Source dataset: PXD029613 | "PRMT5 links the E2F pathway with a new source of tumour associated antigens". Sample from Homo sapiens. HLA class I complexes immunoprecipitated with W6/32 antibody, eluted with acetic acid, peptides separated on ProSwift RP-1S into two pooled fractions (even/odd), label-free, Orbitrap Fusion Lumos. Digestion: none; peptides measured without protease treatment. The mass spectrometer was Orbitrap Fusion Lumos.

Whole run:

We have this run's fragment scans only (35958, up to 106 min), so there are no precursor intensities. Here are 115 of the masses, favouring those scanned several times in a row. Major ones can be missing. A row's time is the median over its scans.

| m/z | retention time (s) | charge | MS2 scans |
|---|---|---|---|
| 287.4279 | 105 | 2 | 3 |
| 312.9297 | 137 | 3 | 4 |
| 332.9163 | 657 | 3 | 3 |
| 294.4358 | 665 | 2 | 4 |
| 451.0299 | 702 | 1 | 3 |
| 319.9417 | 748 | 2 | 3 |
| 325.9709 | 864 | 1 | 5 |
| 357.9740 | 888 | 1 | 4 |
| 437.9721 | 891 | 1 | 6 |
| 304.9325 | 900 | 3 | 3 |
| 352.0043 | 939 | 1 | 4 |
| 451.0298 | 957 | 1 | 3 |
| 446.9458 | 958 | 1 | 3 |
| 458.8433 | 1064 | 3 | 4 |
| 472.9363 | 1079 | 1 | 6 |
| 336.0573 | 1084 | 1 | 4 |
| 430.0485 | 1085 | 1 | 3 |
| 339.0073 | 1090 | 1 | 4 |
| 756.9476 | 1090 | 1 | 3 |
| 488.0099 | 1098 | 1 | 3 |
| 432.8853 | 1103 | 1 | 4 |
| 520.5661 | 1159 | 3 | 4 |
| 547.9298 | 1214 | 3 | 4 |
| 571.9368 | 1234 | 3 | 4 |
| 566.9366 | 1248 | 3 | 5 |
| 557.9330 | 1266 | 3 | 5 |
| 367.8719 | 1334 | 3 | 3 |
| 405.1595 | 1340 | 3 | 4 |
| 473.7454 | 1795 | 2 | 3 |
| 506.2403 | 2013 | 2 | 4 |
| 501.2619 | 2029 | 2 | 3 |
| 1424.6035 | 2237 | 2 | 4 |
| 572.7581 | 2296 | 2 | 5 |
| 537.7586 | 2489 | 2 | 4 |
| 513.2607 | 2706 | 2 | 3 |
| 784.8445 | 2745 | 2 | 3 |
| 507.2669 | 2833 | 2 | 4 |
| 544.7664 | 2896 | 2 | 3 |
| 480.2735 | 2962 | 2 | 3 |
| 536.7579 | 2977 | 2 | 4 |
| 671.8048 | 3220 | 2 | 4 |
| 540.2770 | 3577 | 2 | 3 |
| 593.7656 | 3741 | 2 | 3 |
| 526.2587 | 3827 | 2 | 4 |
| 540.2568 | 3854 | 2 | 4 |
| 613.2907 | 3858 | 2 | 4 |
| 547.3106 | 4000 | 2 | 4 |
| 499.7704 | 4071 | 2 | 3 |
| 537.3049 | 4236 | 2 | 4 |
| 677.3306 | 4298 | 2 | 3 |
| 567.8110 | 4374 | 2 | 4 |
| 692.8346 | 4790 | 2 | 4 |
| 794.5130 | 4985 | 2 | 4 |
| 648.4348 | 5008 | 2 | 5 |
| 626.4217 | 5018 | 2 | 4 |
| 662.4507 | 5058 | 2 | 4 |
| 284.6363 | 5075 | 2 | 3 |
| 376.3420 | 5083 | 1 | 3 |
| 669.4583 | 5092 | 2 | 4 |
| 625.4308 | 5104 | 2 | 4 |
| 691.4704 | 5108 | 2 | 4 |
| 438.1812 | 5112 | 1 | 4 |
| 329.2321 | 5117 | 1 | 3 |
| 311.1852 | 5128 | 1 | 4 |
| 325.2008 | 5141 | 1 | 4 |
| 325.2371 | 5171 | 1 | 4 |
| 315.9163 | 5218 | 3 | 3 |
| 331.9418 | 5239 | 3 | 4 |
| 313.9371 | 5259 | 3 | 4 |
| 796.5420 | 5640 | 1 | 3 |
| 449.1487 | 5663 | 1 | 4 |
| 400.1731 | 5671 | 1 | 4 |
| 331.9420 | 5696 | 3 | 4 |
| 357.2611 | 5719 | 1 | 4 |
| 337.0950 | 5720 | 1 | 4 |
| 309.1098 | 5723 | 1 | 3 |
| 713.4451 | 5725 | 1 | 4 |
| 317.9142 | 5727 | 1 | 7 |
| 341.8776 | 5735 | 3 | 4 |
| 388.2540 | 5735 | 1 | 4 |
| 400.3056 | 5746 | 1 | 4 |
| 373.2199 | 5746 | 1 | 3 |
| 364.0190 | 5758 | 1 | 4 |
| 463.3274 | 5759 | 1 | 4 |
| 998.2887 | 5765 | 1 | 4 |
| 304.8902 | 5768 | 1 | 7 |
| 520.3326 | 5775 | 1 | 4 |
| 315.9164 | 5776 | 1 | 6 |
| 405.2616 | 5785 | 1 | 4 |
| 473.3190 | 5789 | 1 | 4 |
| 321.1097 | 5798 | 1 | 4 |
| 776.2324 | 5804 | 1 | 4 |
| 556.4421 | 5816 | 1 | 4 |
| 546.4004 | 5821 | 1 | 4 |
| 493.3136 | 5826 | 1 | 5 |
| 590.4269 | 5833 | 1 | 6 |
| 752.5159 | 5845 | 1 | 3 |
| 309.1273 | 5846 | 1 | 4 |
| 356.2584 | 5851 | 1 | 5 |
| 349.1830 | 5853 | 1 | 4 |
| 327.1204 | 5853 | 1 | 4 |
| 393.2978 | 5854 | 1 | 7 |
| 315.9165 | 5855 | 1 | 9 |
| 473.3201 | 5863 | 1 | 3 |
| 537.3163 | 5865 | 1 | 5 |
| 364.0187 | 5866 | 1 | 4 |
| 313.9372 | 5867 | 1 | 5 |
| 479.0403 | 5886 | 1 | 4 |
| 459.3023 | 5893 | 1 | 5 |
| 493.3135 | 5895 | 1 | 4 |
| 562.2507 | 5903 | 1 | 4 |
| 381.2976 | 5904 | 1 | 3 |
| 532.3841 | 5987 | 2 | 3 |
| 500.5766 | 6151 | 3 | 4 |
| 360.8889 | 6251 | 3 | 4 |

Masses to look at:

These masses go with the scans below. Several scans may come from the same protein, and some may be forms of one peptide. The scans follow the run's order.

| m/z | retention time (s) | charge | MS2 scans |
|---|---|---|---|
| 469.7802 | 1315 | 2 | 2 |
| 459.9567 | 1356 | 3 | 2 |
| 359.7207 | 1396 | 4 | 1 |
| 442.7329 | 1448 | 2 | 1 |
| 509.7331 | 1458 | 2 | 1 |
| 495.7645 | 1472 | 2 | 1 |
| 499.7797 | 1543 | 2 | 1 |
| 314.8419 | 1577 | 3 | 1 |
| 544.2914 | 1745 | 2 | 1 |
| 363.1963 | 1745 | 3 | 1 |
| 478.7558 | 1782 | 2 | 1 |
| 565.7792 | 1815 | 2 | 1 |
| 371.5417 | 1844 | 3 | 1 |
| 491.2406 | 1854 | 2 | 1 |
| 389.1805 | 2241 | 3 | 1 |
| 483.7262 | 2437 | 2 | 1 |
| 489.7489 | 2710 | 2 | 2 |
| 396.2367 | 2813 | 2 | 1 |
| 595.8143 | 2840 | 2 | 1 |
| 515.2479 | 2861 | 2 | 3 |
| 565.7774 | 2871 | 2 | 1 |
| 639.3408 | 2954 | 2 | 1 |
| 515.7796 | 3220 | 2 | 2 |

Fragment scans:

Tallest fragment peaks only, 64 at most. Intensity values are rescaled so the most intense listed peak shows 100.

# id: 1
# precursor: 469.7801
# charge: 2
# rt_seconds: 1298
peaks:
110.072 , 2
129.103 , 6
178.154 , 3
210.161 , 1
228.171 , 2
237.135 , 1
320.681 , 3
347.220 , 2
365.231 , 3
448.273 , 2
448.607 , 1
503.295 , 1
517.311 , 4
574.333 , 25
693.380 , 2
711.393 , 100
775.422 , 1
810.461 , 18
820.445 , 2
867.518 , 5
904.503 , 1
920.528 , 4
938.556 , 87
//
Match: KVHGSLARA
ID confidence: almost certain, 99%
Protein: Ubiquitin-like FUBI-ribosomal protein eS30 fusion protein (FAU, P62861)
Peak annotations: y(7)+ (711.393); prec+ (938.556); y(6)+ (574.333); y(8)+ (810.461); y(5)+ (517.311); b(3)+ (365.231); y(7)-H2O+ (693.380); imm H (110.072); b(3)-H2O+ (347.220); b(2)+ (228.171); internal-VH (237.135); b(2)-H2O+ (210.161)

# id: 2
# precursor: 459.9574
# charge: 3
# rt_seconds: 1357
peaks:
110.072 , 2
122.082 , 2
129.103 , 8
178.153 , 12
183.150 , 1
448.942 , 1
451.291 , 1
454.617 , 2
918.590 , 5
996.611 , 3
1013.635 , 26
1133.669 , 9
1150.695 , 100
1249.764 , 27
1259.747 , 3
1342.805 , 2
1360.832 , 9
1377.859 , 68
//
Against scan 1, this peptide measures about 439.30 Da heavier. Moved by the same mass: that scan's y(6)+ to 1013.635 (y(10)+ here), y(7)+ to 1150.695 (y(11)+ here), y(8)+ to 1249.764 (y(12)+ here).
Match: KVHGSLARAGKVR-[Amidated]
ID confidence: highly likely, 90%
Protein: Ubiquitin-like FUBI-ribosomal protein eS30 fusion protein (FAU, P62861)
Peak annotations: y(11)+ (1150.695); prec+ (1377.859); y(12)+ (1249.764); y(10)+ (1013.635); y(11)-NH3+ (1133.669); y(10)-NH3+ (996.611); imm H (110.072)

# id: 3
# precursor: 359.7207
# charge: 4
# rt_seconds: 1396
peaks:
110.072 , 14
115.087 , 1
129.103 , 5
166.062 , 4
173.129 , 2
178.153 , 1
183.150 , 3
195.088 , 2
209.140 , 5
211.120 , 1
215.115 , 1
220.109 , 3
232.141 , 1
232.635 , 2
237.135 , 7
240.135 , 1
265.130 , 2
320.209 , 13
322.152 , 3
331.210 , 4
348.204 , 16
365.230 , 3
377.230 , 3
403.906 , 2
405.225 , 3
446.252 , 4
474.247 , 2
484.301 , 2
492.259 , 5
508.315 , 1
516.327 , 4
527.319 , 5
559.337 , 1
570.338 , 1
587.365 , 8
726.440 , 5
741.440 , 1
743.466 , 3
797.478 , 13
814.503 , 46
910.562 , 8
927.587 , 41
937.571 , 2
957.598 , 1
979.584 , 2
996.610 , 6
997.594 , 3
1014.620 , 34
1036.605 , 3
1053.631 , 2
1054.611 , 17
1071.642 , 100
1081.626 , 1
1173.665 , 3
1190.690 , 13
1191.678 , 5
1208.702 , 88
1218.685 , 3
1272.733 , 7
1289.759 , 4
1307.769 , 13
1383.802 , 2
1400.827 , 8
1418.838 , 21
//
Against scan 1, the neutral mass is about 497.31 Da heavier. Shared peaks include scan 1's b(3)+. Shifted by that mass: that scan's y(5)+ to 1014.620 (y(10)+ here), y(6)+ to 1071.642 (y(11)+ here), y(7)+ to 1208.702 (y(12)+ here), y(8)+ to 1307.769 (y(13)+ here).
Match: KVHGSLARAGKVRG
ID confidence: almost certain, 99%
Protein: Ubiquitin-like FUBI-ribosomal protein eS30 fusion protein (FAU, P62861)
Peak annotations: y(11)+ (1071.642); y(12)+ (1208.702); y(8)+ (814.503); y(9)+ (927.587); y(10)+ (1014.620); y(11)-NH3+ (1054.611); b(3)-NH3+ (348.204); imm H (110.072); y(8)-NH3+ (797.478); y(12)-H2O+ (1190.690); y(13)+ (1307.769); y(9)-NH3+ (910.562); y(6)+ (587.365); internal-VH (237.135); y(10)-H2O+ (996.610); y(12)-NH3+ (1191.678); b(5)-NH3+ (492.259); y(11)-H2O++ (527.319); y(7)-NH3+ (726.440); internal-VH-CO (209.140); y(13)-H2O+ (1289.759); y(3)+ (331.210); y(5)+ (516.327); b(4)-NH3+ (405.225); y(10)-NH3+ (997.594); y(7)+ (743.466); b(3)+ (365.230); internal-HG (195.088); y(11)-H2O+ (1053.631); y(6)-NH3+ (570.338); y(2)+ (232.141); y(2)-NH3+ (215.115)

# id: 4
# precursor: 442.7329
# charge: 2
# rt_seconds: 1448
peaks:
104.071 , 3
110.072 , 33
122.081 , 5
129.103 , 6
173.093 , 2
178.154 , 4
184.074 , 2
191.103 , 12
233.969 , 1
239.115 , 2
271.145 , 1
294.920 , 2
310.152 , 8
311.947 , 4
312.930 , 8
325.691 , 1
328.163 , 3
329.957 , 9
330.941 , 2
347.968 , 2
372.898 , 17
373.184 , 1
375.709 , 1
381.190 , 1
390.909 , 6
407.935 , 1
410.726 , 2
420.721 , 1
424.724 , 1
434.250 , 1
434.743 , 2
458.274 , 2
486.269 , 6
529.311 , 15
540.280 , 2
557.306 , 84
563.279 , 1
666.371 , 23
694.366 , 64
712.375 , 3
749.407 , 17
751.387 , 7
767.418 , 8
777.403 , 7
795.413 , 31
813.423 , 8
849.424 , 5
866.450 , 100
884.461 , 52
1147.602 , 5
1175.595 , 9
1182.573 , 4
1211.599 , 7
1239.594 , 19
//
Match: RESLAHTA
ID confidence: almost certain, 98%
Protein: TBC1 domain family member 2A (TBC1D2, Q9BYX2)
Peak annotations: b(5)+ (557.306); b(6)+ (694.366); prec+ (884.461); imm H (110.072); b(7)+ (795.413); a(6)+ (666.371); a(5)+ (529.311); y(2)+ (191.103); y(3)-H2O+ (310.152); a(7)+ (767.418); b(7)-H2O+ (777.403); b(4)+ (486.269); y(3)+ (328.163); a(4)+ (458.274); y(2)-H2O+ (173.093); b(5)-NH3+ (540.280); internal-HT (239.115); b(3)+ (373.184); y(4)-H2O+ (381.190)

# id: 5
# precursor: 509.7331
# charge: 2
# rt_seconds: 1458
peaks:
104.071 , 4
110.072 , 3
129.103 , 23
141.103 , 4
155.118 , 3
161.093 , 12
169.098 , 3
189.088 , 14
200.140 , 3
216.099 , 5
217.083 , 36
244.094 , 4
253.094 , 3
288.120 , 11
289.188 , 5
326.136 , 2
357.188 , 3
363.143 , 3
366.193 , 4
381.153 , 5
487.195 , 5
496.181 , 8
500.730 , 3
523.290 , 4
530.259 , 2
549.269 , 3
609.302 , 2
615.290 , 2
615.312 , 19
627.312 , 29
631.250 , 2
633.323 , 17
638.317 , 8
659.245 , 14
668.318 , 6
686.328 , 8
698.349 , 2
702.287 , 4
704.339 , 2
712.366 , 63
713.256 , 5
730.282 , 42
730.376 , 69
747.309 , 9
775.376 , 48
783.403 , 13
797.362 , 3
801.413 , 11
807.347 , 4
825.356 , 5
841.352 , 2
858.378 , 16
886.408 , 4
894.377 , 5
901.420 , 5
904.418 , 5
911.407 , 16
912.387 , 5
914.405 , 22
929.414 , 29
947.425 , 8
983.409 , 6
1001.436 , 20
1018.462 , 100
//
Match: NEHDYAKAA
ID confidence: almost certain, 99%
Protein: ER membrane protein complex subunit 2 (EMC2, Q15006)
Peak annotations: prec+ (1018.462); y(7)+ (775.376); b(6)+ (730.282); b(8)+ (929.414); b(8)-H2O+ (911.407); b(7)+ (858.378); b(5)+ (659.245); y(2)+ (161.093); y(6)+ (638.317); b(4)+ (496.181); b(8)-NH3+ (912.387); b(3)+ (381.153); b(6)-NH3+ (713.256); y(8)+ (904.418); a(8)+ (901.420); a(2)+ (216.099); internal-HDYA (487.195); y(3)+ (289.188); a(6)+ (702.287); y(8)-H2O+ (886.408); y(5)+ (523.290); b(2)+ (244.094); imm H (110.072); b(3)-H2O+ (363.143); prec-H2O++ (500.730); a(5)+ (631.250); b(7)-NH3+ (841.352)

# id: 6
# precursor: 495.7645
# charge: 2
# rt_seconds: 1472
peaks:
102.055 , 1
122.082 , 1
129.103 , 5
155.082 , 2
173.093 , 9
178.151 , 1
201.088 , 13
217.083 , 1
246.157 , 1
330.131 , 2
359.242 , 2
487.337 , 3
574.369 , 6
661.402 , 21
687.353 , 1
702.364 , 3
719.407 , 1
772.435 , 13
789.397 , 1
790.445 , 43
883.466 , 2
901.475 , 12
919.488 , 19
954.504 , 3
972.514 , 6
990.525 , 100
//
Match: AEESSKIRA
ID confidence: almost certain, 99%
Protein: Signal recognition particle receptor subunit alpha (SRPRA, P08240)
Peak annotations: prec+ (990.525); y(7)+ (790.445); y(6)+ (661.402); y(8)+ (919.488); b(2)+ (201.088); y(7)-H2O+ (772.435); b(8)+ (901.475); a(2)+ (173.093); y(5)+ (574.369); y(4)+ (487.337); y(3)+ (359.242); b(3)+ (330.131); b(8)-H2O+ (883.466); y(2)+ (246.157); internal-ES (217.083); imm E (102.055)

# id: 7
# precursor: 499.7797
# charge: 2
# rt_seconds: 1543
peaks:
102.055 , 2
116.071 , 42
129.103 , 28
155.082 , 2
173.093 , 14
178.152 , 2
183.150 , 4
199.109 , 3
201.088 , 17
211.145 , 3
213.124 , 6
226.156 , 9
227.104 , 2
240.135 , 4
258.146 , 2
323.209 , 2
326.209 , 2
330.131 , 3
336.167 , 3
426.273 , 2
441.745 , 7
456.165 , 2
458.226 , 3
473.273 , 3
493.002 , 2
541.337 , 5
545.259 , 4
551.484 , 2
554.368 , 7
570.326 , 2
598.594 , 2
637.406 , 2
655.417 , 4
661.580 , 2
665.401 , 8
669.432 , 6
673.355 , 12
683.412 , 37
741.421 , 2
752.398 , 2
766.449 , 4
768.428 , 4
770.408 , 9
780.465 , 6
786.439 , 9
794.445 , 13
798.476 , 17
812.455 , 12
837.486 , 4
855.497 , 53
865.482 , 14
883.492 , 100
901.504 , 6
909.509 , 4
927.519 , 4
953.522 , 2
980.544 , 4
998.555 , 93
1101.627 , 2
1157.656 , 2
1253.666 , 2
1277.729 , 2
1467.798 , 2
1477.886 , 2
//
Match: AEEKSKPIP
ID confidence: almost certain, 99%
Protein: Dynamin-1-like protein (DNM1L, O00429)
Peak annotations: b(8)+ (883.492); prec+ (998.555); a(8)+ (855.497); y(1)+ (116.071); b(2)+ (201.088); y(7)+ (798.476); b(8)-H2O+ (865.482); a(2)+ (173.093); b(6)+ (673.355); b(7)+ (770.408); internal-KP (226.156); y(7)-H2O+ (780.465); y(6)+ (669.432); y(5)+ (541.337); b(5)+ (545.259); internal-EK-H2O (240.135); y(8)-H2O+ (909.509); y(8)+ (927.519); y(2)-H2O+ (211.145); b(3)+ (330.131); b(4)+ (458.226); internal-EKSK (473.273); b(7)-H2O+ (752.398); internal-EK (258.146); imm E (102.055); y(3)+ (326.209); internal-SKPI (426.273)

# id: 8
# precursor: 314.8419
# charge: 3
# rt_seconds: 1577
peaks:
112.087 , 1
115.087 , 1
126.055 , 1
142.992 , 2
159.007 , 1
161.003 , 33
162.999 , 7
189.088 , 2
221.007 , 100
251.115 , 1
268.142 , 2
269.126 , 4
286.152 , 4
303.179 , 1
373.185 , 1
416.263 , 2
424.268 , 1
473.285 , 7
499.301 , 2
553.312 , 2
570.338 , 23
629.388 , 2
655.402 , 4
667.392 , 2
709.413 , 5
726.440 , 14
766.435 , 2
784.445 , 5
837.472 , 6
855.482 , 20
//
Match: SERPGLRGA
ID confidence: almost certain, 99%
Protein: Dynactin subunit 1 (DCTN1, Q14203)
Peak annotations: y(6)+ (570.338); y(8)+ (855.482); y(7)+ (726.440); y(5)+ (473.285); y(8)-H2O+ (837.472); y(7)-NH3+ (709.413); y(3)-NH3+ (286.152); a(2)+ (189.088); y(6)-NH3+ (553.312); y(4)+ (416.263); y(3)+ (303.179); b(3)+ (373.185); internal-RPGL (424.268); imm R-NH3 (112.087)

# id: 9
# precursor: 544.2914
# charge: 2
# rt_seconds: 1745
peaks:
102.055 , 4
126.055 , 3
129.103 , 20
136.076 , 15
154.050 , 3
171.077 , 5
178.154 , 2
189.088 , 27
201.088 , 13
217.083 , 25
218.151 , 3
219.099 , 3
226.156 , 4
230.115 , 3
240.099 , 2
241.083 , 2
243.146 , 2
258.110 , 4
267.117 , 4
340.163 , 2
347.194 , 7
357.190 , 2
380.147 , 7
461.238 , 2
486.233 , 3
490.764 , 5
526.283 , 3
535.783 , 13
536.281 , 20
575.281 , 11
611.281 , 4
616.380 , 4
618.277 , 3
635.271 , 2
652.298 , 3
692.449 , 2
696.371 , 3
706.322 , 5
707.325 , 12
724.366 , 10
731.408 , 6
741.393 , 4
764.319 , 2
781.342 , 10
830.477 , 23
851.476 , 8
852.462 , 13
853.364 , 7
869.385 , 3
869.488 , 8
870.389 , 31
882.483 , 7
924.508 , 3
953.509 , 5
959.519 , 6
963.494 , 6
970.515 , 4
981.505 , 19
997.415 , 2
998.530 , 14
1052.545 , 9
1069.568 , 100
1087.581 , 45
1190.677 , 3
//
Match: QEVDRIKEA
ID confidence: almost certain, 99%
Protein: Kinesin-1 heavy chain (KIF5B, P33176) (or a close relative)
Peak annotations: prec+ (1087.581); y(7)+ (830.477); b(8)-NH3+ (981.505); b(8)+ (998.530); prec-NH3++ (535.783); y(2)-H2O+ (201.088); b(7)-NH3+ (852.462); b(6)-NH3+ (724.366); b(7)-H2O+ (851.476); b(7)+ (869.488); y(3)+ (347.194); y(6)+ (731.408); y(8)+ (959.519); b(8)-H2O++ (490.764); b(5)-NH3+ (611.281); b(6)+ (741.393); b(2)+ (258.110); y(5)+ (616.380); imm E (102.055); a(2)+ (230.115); y(2)+ (219.099); b(2)-H2O+ (240.099); b(2)-NH3+ (241.083)
Probably co-isolated: SEYMNNKEA, 2+, precursor 543.23. Ions: b(2)+ (217.083); b(3)+ (380.147); y(4)+ (461.238); y(5)+ (575.281); y(6)+ (706.322); y(7)+ (869.385)

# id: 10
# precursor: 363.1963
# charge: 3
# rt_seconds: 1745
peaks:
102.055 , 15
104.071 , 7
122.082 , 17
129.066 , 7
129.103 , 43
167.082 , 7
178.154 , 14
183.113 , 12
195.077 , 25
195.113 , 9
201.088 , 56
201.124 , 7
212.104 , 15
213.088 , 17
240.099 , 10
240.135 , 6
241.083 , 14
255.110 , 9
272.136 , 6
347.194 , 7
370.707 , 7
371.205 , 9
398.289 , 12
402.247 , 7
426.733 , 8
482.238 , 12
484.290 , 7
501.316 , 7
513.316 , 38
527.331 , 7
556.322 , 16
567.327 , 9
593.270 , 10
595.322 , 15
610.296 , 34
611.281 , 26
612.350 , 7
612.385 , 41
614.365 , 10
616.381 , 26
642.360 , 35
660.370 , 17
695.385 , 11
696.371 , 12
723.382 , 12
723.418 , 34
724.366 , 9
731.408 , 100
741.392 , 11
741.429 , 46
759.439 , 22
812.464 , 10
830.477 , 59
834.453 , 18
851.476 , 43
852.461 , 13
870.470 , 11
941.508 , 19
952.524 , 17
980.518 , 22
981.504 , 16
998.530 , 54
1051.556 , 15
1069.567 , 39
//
The same neutral mass as scan 9, at another charge and at about the same time. The peaks in common include scan 9's b(6)+, b(8)+, y(3)+, y(5)+, y(6)+ and y(7)+.
Match: QEVDRIKEA
ID confidence: almost certain, 99%
Protein: Kinesin-1 heavy chain (KIF5B, P33176) (or a close relative)
Peak annotations: y(6)+ (731.408); y(7)+ (830.477); y(2)-H2O+ (201.088); b(8)+ (998.530); b(7)-H2O+ (851.476); internal-DRIK (513.316); b(5)-H2O+ (610.296); y(5)+ (616.381); b(5)-NH3+ (611.281); b(8)-H2O+ (980.518); y(8)-H2O+ (941.508); b(8)-NH3+ (981.504); imm E (102.055); b(2)-NH3+ (241.083); b(7)-NH3+ (852.461); internal-RIK (398.289); b(6)-H2O+ (723.382); b(6)+ (741.392); y(7)-H2O+ (812.464); b(2)-H2O+ (240.099); b(6)-NH3+ (724.366); internal-VDR (371.205); b(7)-NH3++ (426.733); internal-RIKE (527.331); internal-VDRI (484.290); y(3)+ (347.194); internal-DR (272.136)

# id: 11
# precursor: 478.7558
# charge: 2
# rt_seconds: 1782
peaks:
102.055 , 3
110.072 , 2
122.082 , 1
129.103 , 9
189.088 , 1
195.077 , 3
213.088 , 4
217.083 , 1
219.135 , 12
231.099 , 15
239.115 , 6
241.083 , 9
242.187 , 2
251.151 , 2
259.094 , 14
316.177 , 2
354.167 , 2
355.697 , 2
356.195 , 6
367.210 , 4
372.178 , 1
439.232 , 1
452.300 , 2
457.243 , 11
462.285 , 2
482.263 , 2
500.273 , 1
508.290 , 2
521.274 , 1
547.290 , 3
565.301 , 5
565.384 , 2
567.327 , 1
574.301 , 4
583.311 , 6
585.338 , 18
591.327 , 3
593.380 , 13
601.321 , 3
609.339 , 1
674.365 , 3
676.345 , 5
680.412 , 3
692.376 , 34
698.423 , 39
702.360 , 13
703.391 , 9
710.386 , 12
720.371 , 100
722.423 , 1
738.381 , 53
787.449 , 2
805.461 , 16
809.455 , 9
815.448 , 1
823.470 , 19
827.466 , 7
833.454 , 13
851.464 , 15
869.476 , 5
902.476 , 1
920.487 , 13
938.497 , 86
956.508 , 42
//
Match: EELKTHIS
ID confidence: almost certain, 99%
Protein: X-ray repair cross-complementing protein 6 (XRCC6, P12956)
Peak annotations: b(6)-H2O+ (720.371); b(6)+ (738.381); prec+ (956.508); y(6)+ (698.423); a(7)+ (823.470); y(5)+ (585.338); a(2)+ (231.099); b(7)+ (851.464); b(2)+ (259.094); b(7)-H2O+ (833.454); a(6)+ (710.386); y(2)+ (219.135); y(4)+ (457.243); y(7)-H2O+ (809.455); b(2)-H2O+ (241.083); y(7)+ (827.466); internal-TH (239.115); b(5)-H2O+ (583.311); y(3)+ (356.195); internal-KTH (367.210); y(6)-H2O+ (680.412); a(1)+ (102.055); b(5)+ (601.321); internal-LK (242.187); b(3)-H2O+ (354.167); internal-HI (251.151); imm H (110.072); b(4)-H2O+ (482.263); b(4)+ (500.273); y(5)-H2O+ (567.327); b(3)+ (372.178); y(4)-H2O+ (439.232)

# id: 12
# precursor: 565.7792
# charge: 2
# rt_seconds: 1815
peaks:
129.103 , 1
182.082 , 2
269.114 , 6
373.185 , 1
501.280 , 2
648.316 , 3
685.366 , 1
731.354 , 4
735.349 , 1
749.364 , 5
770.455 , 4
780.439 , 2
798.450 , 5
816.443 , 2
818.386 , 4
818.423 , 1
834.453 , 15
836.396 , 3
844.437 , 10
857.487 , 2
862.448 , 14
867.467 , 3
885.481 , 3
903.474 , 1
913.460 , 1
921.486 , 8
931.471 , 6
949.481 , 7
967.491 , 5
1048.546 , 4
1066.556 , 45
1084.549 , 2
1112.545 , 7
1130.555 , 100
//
Match: RSEKM[Oxidation]TLSY
ID confidence: almost certain, 99%
Protein: Nuclear protein AMMECR1 (AMMECR1, Q9Y4X0)
Peak annotations: prec+ (1130.555); a(7)+ (834.453); b(7)+ (862.448); b(7)-H2O+ (844.437); a(8)+ (921.486); b(8)+ (949.481); b(8)-H2O+ (931.471); y(2)+ (269.114); b(7)-CH4SO+ (798.450); b(6)+ (749.364); b(6)-H2O+ (731.354); b(8)-CH4SO+ (885.481); b(5)+ (648.316); b(4)+ (501.280); y(1)+ (182.082); b(6)-CH4SO+ (685.366); b(3)+ (373.185)

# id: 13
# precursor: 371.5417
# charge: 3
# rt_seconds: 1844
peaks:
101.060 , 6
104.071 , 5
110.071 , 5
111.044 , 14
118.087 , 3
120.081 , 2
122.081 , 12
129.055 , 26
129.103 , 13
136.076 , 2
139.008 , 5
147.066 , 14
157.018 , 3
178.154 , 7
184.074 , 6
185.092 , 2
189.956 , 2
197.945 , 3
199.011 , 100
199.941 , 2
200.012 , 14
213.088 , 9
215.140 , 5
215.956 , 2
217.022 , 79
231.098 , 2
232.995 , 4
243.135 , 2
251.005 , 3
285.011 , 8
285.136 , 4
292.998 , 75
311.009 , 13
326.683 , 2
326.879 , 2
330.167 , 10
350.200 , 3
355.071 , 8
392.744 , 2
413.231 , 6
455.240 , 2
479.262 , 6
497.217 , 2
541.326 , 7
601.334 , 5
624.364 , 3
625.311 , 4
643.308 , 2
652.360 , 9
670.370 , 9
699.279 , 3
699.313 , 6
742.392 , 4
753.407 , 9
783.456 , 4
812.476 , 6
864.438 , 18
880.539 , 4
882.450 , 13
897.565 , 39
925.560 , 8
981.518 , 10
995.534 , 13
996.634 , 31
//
Match: IEKKFHPDV
ID confidence: highly likely, 90%
Protein: Ubiquitin-conjugating enzyme E2 T (UBE2T, Q9NPD8)
Peak annotations: b(8)+ (995.534); y(8)-H2O+ (981.518); y(3)+ (330.167); imm H (110.071); a(2)+ (215.140); y(6)+ (742.392); b(6)+ (783.456); y(1)+ (118.087); b(2)+ (243.135); imm F (120.081)

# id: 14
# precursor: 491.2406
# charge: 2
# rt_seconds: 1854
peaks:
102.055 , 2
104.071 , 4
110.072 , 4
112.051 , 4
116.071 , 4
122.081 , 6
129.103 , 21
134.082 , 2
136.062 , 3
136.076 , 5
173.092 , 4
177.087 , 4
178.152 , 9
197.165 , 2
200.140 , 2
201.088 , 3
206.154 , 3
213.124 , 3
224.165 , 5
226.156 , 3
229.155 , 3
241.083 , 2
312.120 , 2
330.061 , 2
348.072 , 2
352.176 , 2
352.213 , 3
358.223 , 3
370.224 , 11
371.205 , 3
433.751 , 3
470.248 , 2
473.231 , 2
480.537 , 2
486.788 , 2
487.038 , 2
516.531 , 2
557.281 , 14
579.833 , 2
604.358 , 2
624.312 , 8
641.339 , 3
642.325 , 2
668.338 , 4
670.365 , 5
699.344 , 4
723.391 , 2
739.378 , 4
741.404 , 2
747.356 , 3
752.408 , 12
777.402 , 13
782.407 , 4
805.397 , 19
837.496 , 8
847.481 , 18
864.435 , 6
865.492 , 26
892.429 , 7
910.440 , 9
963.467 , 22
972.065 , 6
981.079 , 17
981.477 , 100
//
Match: [Gln->pyro-Glu]-QEALSRHSA
ID confidence: almost certain, 99%
Protein: Small ribosomal subunit protein mS22 (MRPS22, P82650)
Peak annotations: prec+ (981.477); b(7)+ (805.397); y(5)+ (557.281); a(7)+ (777.402); b(8)+ (892.429); a(8)+ (864.435); y(6)+ (670.365); b(6)+ (668.338); y(2)+ (177.087); imm H (110.072); y(7)++ (371.205); b(3)+ (312.120); y(7)+ (741.404); y(7)-H2O+ (723.391); imm E (102.055); b(2)+ (241.083); y(4)+ (470.248)

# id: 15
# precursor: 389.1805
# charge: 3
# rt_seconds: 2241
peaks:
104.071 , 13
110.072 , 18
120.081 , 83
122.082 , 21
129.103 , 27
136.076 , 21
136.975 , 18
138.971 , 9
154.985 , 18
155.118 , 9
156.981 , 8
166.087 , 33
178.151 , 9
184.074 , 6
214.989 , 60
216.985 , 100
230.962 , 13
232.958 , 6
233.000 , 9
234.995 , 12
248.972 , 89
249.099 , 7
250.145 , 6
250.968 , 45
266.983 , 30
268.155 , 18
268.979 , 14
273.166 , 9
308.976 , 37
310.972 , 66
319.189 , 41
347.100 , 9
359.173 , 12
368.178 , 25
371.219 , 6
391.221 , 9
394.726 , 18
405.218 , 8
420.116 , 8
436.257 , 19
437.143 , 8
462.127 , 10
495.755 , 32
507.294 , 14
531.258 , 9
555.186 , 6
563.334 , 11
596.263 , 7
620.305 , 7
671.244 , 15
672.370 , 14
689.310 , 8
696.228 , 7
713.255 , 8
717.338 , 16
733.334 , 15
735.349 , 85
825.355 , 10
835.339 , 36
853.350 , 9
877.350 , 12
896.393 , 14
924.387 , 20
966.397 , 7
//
Match: NEHDYAKAAF
ID confidence: highly likely, 90%
Protein: ER membrane protein complex subunit 2 (EMC2, Q15006)
Peak annotations: imm F (120.081); y(1)+ (166.087); imm Y (136.076); y(4)+ (436.257); imm H (110.072); y(5)+ (507.294); b(6)-NH3+ (713.255)

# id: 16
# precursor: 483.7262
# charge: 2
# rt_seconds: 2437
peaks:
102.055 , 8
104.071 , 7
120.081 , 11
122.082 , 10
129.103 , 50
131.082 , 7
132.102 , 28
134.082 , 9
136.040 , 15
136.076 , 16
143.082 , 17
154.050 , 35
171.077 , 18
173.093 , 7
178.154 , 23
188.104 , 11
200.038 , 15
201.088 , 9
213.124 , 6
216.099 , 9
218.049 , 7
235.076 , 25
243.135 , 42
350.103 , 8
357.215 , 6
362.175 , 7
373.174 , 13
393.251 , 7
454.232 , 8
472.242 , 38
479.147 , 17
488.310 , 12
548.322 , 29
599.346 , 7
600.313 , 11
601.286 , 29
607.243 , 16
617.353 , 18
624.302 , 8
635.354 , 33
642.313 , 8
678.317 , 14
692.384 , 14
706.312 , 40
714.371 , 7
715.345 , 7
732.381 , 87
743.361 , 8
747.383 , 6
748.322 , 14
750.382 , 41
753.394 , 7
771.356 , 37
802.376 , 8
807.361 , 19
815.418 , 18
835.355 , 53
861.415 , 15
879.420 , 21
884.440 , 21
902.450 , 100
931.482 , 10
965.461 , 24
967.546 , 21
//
Match: SM[Oxidation]DEKVEL
ID confidence: almost certain, 99%
Protein: Cytochrome c oxidase subunit 4 isoform 1, mitochondrial (COX4I1, P13073)
Peak annotations: y(6)+ (732.381); b(7)+ (835.355); y(2)-H2O+ (243.135); b(6)+ (706.312); internal-DEKV (472.242); b(7)-CH4SO+ (771.356); y(1)+ (132.102); b(2)+ (235.076); y(7)+ (879.420); a(7)+ (807.361); y(5)+ (617.353); b(2)-CH4SO+ (171.077); y(7)-CH4SO+ (815.418); b(4)+ (479.147); b(5)+ (607.243); a(6)+ (678.317); internal-DEK (373.174); y(4)+ (488.310); b(3)+ (350.103); imm E (102.055); b(6)-CH4SO+ (642.313); y(6)-H2O+ (714.371); y(5)-H2O+ (599.346); internal-EKV (357.215)

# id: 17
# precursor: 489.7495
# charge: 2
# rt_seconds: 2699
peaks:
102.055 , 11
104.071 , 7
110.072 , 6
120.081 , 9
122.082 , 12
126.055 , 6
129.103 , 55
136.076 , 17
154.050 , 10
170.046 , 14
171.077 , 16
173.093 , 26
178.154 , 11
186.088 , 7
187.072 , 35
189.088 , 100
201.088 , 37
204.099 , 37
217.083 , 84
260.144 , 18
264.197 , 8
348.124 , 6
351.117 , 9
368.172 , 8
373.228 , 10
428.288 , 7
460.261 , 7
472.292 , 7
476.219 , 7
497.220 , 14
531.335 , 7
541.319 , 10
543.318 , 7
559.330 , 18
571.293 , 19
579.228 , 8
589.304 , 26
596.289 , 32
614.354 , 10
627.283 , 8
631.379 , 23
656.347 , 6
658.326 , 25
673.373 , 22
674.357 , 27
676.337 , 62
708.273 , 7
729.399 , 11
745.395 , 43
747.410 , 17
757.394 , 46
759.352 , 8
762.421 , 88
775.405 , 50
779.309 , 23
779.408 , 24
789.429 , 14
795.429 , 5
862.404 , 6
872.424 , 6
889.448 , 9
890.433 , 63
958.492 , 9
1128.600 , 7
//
Match: SEMKLSVNA
ID confidence: almost certain, 99%
Protein: Actin-related protein 2/3 complex subunit 4 (ARPC4, P59998)
Peak annotations: a(2)+ (189.088); y(7)+ (762.421); b(2)+ (217.083); b(6)+ (676.337); b(7)+ (775.405); b(7)-H2O+ (757.394); y(7)-NH3+ (745.395); y(2)+ (204.099); y(2)-NH3+ (187.072); b(5)+ (589.304); b(6)-H2O+ (658.326); y(6)+ (631.379); b(5)-H2O+ (571.293); internal-MK (260.144); a(7)+ (747.410); imm E (102.055); y(6)-NH3+ (614.354); internal-MKL (373.228); b(8)+ (889.448); internal-KLSV (428.288); y(2)-H2O+ (186.088); internal-MKLS (460.261); b(4)+ (476.219); b(8)-NH3+ (872.424); b(3)+ (348.124)

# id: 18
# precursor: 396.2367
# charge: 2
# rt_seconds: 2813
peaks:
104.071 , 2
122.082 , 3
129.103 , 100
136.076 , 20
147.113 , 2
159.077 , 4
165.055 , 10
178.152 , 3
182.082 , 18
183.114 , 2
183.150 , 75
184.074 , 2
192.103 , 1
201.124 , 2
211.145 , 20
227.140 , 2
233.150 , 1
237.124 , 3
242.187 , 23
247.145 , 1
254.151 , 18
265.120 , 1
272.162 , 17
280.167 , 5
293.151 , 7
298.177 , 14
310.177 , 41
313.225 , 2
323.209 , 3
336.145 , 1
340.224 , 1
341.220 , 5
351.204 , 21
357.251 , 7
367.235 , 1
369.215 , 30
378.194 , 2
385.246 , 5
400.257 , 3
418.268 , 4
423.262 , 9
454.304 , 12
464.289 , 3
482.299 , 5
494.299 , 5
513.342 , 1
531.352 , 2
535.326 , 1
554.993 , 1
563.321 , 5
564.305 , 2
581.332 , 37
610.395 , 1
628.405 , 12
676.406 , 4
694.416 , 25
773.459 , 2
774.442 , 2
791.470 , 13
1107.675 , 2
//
Match: PLSALKY
ID confidence: highly likely, 90%
Peak annotations: a(2)+ (183.150); y(2)+ (310.177); y(5)+ (581.332); b(4)+ (369.215); y(6)+ (694.416); internal-LK (242.187); b(4)-H2O+ (351.204); b(2)+ (211.145); imm Y (136.076); y(1)+ (182.082); internal-LSA-H2O (254.151); internal-LSA (272.162); b(3)+ (298.177); prec+ (791.470); a(5)+ (454.304); y(3)+ (423.262); y(2)-NH3+ (293.151); b(5)+ (482.299); internal-LSAL (385.246); b(3)-H2O+ (280.167); a(4)+ (341.220); y(5)-H2O+ (563.321); y(4)+ (494.299); internal-SA (159.077); y(6)-H2O+ (676.406); b(5)-H2O+ (464.289); internal-SALK (400.257); internal-LS (201.124); internal-ALK (313.225); internal-LS-H2O (183.114); y(5)-NH3+ (564.305); b(6)+ (610.395)

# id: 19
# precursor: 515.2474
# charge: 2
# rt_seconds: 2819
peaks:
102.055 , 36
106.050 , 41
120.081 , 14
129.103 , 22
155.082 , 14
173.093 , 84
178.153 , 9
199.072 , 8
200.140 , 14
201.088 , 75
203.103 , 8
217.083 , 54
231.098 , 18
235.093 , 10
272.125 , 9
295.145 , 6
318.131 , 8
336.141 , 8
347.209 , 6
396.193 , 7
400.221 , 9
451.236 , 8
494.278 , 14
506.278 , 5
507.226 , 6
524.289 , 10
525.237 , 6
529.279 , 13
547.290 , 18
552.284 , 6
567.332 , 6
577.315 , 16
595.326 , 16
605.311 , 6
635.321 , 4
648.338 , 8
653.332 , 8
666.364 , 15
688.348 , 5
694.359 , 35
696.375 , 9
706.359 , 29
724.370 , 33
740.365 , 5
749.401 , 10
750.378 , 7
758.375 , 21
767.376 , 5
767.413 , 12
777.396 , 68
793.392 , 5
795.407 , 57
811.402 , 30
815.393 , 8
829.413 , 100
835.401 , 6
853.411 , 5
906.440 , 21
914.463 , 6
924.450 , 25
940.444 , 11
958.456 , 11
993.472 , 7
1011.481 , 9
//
Match: AEAKFFTES
ID confidence: almost certain, 99%
Protein: Staphylococcal nuclease domain-containing protein 1 (SND1, Q7KZF4)
Peak annotations: y(7)+ (829.413); a(2)+ (173.093); b(2)+ (201.088); b(7)-H2O+ (777.396); b(7)+ (795.407); y(2)-H2O+ (217.083); y(1)+ (106.050); imm E (102.055); b(6)+ (694.359); y(7)-H2O+ (811.402); b(8)+ (924.450); y(6)+ (758.375); b(8)-H2O+ (906.440); internal-TE (231.098); b(5)+ (547.290); a(6)+ (666.364); internal-AKFF (494.278); imm F (120.081); internal-AK (200.140); b(5)-H2O+ (529.279); a(7)+ (767.413); y(8)+ (958.456); y(8)-H2O+ (940.444); y(2)+ (235.093); internal-KFFT (524.289); b(3)+ (272.125); b(4)+ (400.221); y(3)-H2O+ (318.131); y(3)+ (336.141); internal-TE-CO (203.103); internal-FFT (396.193); internal-FFTE (525.237); internal-FF (295.145); internal-AKF (347.209); y(6)-H2O+ (740.365)

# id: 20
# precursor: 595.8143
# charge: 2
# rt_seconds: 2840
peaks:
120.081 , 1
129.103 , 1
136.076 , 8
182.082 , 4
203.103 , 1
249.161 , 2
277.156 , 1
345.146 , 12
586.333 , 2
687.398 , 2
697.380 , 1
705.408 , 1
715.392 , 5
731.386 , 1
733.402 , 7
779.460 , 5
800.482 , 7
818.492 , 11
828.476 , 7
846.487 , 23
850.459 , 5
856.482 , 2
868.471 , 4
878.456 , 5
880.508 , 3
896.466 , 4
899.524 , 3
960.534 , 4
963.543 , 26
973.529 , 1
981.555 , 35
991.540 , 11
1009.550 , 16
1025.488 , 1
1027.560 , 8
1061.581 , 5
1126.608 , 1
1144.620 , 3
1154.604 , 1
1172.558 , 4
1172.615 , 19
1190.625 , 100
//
Match: ETARKFLYY
ID confidence: almost certain, 98%
Protein: Glycerol-3-phosphate dehydrogenase, mitochondrial (GPD2, P43304)
Peak annotations: prec+ (1190.625); a(8)+ (981.555); b(7)+ (846.487); b(8)+ (1009.550); y(2)+ (345.146); a(7)+ (818.492); b(8)-H2O+ (991.540); imm Y (136.076); b(7)-H2O+ (828.476); b(6)+ (733.402); b(6)-H2O+ (715.392); y(8)+ (1061.581); y(1)+ (182.082); y(7)+ (960.534); b(5)+ (586.333); a(6)+ (705.408); imm F (120.081); a(2)+ (203.103)

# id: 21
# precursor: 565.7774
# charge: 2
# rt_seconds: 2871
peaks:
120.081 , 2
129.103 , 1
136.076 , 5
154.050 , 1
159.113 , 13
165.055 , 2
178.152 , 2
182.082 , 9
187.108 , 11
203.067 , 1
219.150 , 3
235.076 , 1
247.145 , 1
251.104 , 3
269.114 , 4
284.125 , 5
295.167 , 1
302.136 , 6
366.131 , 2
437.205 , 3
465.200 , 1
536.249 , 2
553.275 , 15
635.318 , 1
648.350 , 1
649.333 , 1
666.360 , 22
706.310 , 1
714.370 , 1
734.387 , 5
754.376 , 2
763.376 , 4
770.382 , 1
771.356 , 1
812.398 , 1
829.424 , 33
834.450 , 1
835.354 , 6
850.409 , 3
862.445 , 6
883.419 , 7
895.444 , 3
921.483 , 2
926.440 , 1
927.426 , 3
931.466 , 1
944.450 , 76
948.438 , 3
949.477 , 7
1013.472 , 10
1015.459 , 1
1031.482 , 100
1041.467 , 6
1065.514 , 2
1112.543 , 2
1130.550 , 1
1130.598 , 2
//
Match: VSDYLRQSY
ID confidence: almost certain, 99%
Protein: AT-rich interactive domain-containing protein 2 (ARID2, Q68CP9)
Peak annotations: y(8)+ (1031.482); y(7)+ (944.450); y(6)+ (829.424); y(5)+ (666.360); y(4)+ (553.275); a(2)+ (159.113); b(2)+ (187.108); y(8)-H2O+ (1013.472); y(1)+ (182.082); b(8)+ (949.477); b(3)+ (302.136); b(7)+ (862.445); imm Y (136.076); b(6)+ (734.387); b(3)-H2O+ (284.125); y(2)+ (269.114); a(4)+ (437.205); y(7)-NH3+ (927.426); y(2)-H2O+ (251.104); a(8)+ (921.483); internal-SDY (366.131); y(4)-NH3+ (536.249); b(8)-H2O+ (931.466); a(7)+ (834.450); prec+ (1130.550); y(6)-NH3+ (812.398); b(4)+ (465.200); y(5)-NH3+ (649.333); y(7)-H2O+ (926.440); y(5)-H2O+ (648.350); internal-SD (203.067)

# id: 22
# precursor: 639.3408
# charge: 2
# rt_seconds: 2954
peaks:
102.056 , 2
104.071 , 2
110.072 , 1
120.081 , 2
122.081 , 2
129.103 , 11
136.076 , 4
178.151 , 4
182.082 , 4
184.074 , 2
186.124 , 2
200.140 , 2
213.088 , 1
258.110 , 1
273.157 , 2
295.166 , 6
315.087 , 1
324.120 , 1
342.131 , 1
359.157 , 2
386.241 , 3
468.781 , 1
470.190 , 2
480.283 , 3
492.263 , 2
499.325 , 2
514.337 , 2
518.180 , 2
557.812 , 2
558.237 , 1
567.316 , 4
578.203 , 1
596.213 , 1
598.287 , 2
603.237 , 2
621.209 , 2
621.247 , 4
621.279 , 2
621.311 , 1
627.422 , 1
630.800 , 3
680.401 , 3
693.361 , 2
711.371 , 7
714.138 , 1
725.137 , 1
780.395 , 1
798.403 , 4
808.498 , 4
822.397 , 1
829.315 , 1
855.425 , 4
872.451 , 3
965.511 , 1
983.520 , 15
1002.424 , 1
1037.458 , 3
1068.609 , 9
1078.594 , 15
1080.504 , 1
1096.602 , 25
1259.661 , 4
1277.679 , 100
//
Match: [Gln->pyro-Glu]-QTEQKLSGKLY
ID confidence: almost certain, 99%
Protein: Kinesin-1 heavy chain (KIF5B, P33176)
Peak annotations: prec+ (1277.679); b(10)+ (1096.602); b(10)-H2O+ (1078.594); b(9)+ (983.520); a(10)+ (1068.609); b(6)+ (711.371); y(2)+ (295.166); y(7)+ (808.498); b(7)+ (798.403); y(5)+ (567.316); imm Y (136.076); b(8)+ (855.425); y(1)+ (182.082); internal-KLSG (386.241); y(6)+ (680.401); y(4)+ (480.283); internal-TEQ (359.157); imm E (102.056); b(5)+ (598.287); b(4)+ (470.190); b(9)++ (492.263); b(6)-H2O+ (693.361); internal-SGK (273.157); b(2)+ (213.088); b(3)+ (342.131); y(8)++ (468.781); b(7)-H2O+ (780.395); b(9)-H2O+ (965.511); b(3)-H2O+ (324.120)

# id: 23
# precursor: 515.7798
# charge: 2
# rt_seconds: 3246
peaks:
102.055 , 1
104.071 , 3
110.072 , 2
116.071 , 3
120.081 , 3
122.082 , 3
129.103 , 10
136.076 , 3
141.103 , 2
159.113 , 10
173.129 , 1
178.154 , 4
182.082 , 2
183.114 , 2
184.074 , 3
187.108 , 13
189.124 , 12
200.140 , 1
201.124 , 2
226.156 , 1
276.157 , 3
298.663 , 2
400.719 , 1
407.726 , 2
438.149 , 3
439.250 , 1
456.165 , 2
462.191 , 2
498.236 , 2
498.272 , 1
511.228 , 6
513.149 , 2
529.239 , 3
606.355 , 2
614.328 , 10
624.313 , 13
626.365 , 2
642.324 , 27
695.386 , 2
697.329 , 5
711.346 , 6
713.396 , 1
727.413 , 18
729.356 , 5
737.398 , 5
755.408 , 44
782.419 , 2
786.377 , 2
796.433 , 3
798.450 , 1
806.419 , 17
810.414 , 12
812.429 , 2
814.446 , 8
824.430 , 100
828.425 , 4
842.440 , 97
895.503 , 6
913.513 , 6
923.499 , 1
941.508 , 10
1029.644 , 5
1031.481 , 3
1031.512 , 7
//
Match: EERNLLSVA
ID confidence: almost certain, 99%
Protein: 14-3-3 protein gamma (YWHAG, P61981) (or a close relative)
Peak annotations: b(7)-H2O+ (824.430); b(7)+ (842.440); b(6)+ (755.408); b(5)+ (642.324); a(6)+ (727.413); b(5)-H2O+ (624.313); internal-SV (187.108); y(2)+ (189.124); b(8)+ (941.508); internal-SV-CO (159.113); a(5)+ (614.328); a(7)+ (814.446); a(8)+ (913.513); b(4)-H2O+ (511.228); b(6)-H2O+ (737.398); b(4)+ (529.239); y(3)+ (276.157); internal-LS-H2O (183.114); internal-LS (201.124); b(8)-H2O+ (923.499); a(1)+ (102.055); internal-LS-CO (173.129)

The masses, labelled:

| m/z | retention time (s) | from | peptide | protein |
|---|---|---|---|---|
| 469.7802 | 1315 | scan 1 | KVHGSLARA | FAU |
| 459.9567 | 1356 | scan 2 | KVHGSLARAGKVR-[Amidated] | FAU |
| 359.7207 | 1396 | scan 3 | KVHGSLARAGKVRG | FAU |
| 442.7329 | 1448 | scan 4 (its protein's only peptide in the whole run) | RESLAHTA | TBC1D2 (rests on one peptide) |
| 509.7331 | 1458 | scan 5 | NEHDYAKAA | EMC2 |
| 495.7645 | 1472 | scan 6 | AEESSKIRA | SRPRA |
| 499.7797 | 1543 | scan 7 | AEEKSKPIP | DNM1L |
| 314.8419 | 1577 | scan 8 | SERPGLRGA | DCTN1 |
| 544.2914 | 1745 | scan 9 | QEVDRIKEA | KIF5B (or a close relative) |
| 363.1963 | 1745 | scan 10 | QEVDRIKEA | KIF5B (or a close relative) |
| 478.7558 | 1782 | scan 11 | EELKTHIS | XRCC6 |
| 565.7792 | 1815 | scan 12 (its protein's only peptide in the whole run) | RSEKM[Oxidation]TLSY | AMMECR1 (rests on one peptide) |
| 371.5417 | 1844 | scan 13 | IEKKFHPDV | UBE2T |
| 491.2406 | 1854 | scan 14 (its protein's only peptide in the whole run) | [Gln->pyro-Glu]-QEALSRHSA | MRPS22 (rests on one peptide) |
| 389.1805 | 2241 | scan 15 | NEHDYAKAAF | EMC2 |
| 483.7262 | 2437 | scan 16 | SM[Oxidation]DEKVEL | COX4I1 |
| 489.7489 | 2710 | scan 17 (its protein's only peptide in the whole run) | SEMKLSVNA | ARPC4 (rests on one peptide) |
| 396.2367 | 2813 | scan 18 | PLSALKY | - |
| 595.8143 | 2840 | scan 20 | ETARKFLYY | GPD2 |
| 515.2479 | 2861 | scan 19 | AEAKFFTES | SND1 |
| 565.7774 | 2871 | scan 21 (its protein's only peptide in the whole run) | VSDYLRQSY | ARID2 (rests on one peptide) |
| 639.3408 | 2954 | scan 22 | [Gln->pyro-Glu]-QTEQKLSGKLY | KIF5B |
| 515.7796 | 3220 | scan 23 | EERNLLSVA | YWHAG (or a close relative) |

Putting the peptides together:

- Scans 1, 2 and 3: 3 peptides of Ubiquitin-like FUBI-ribosomal protein eS30 fusion protein (FAU, P62861). These scans cover residues 75-88 of its 133 residues.
- Scans 5 and 15: 2 peptides of ER membrane protein complex subunit 2 (EMC2, Q15006). These scans cover residues 167-176 of its 297 residues.
- Scans 9, 10 and 22: 2 peptides of Kinesin-1 heavy chain (KIF5B, P33176). These scans cover residues 218-228 and 897-905 of its 963 residues. 1 of the peptides could also come from a close relative.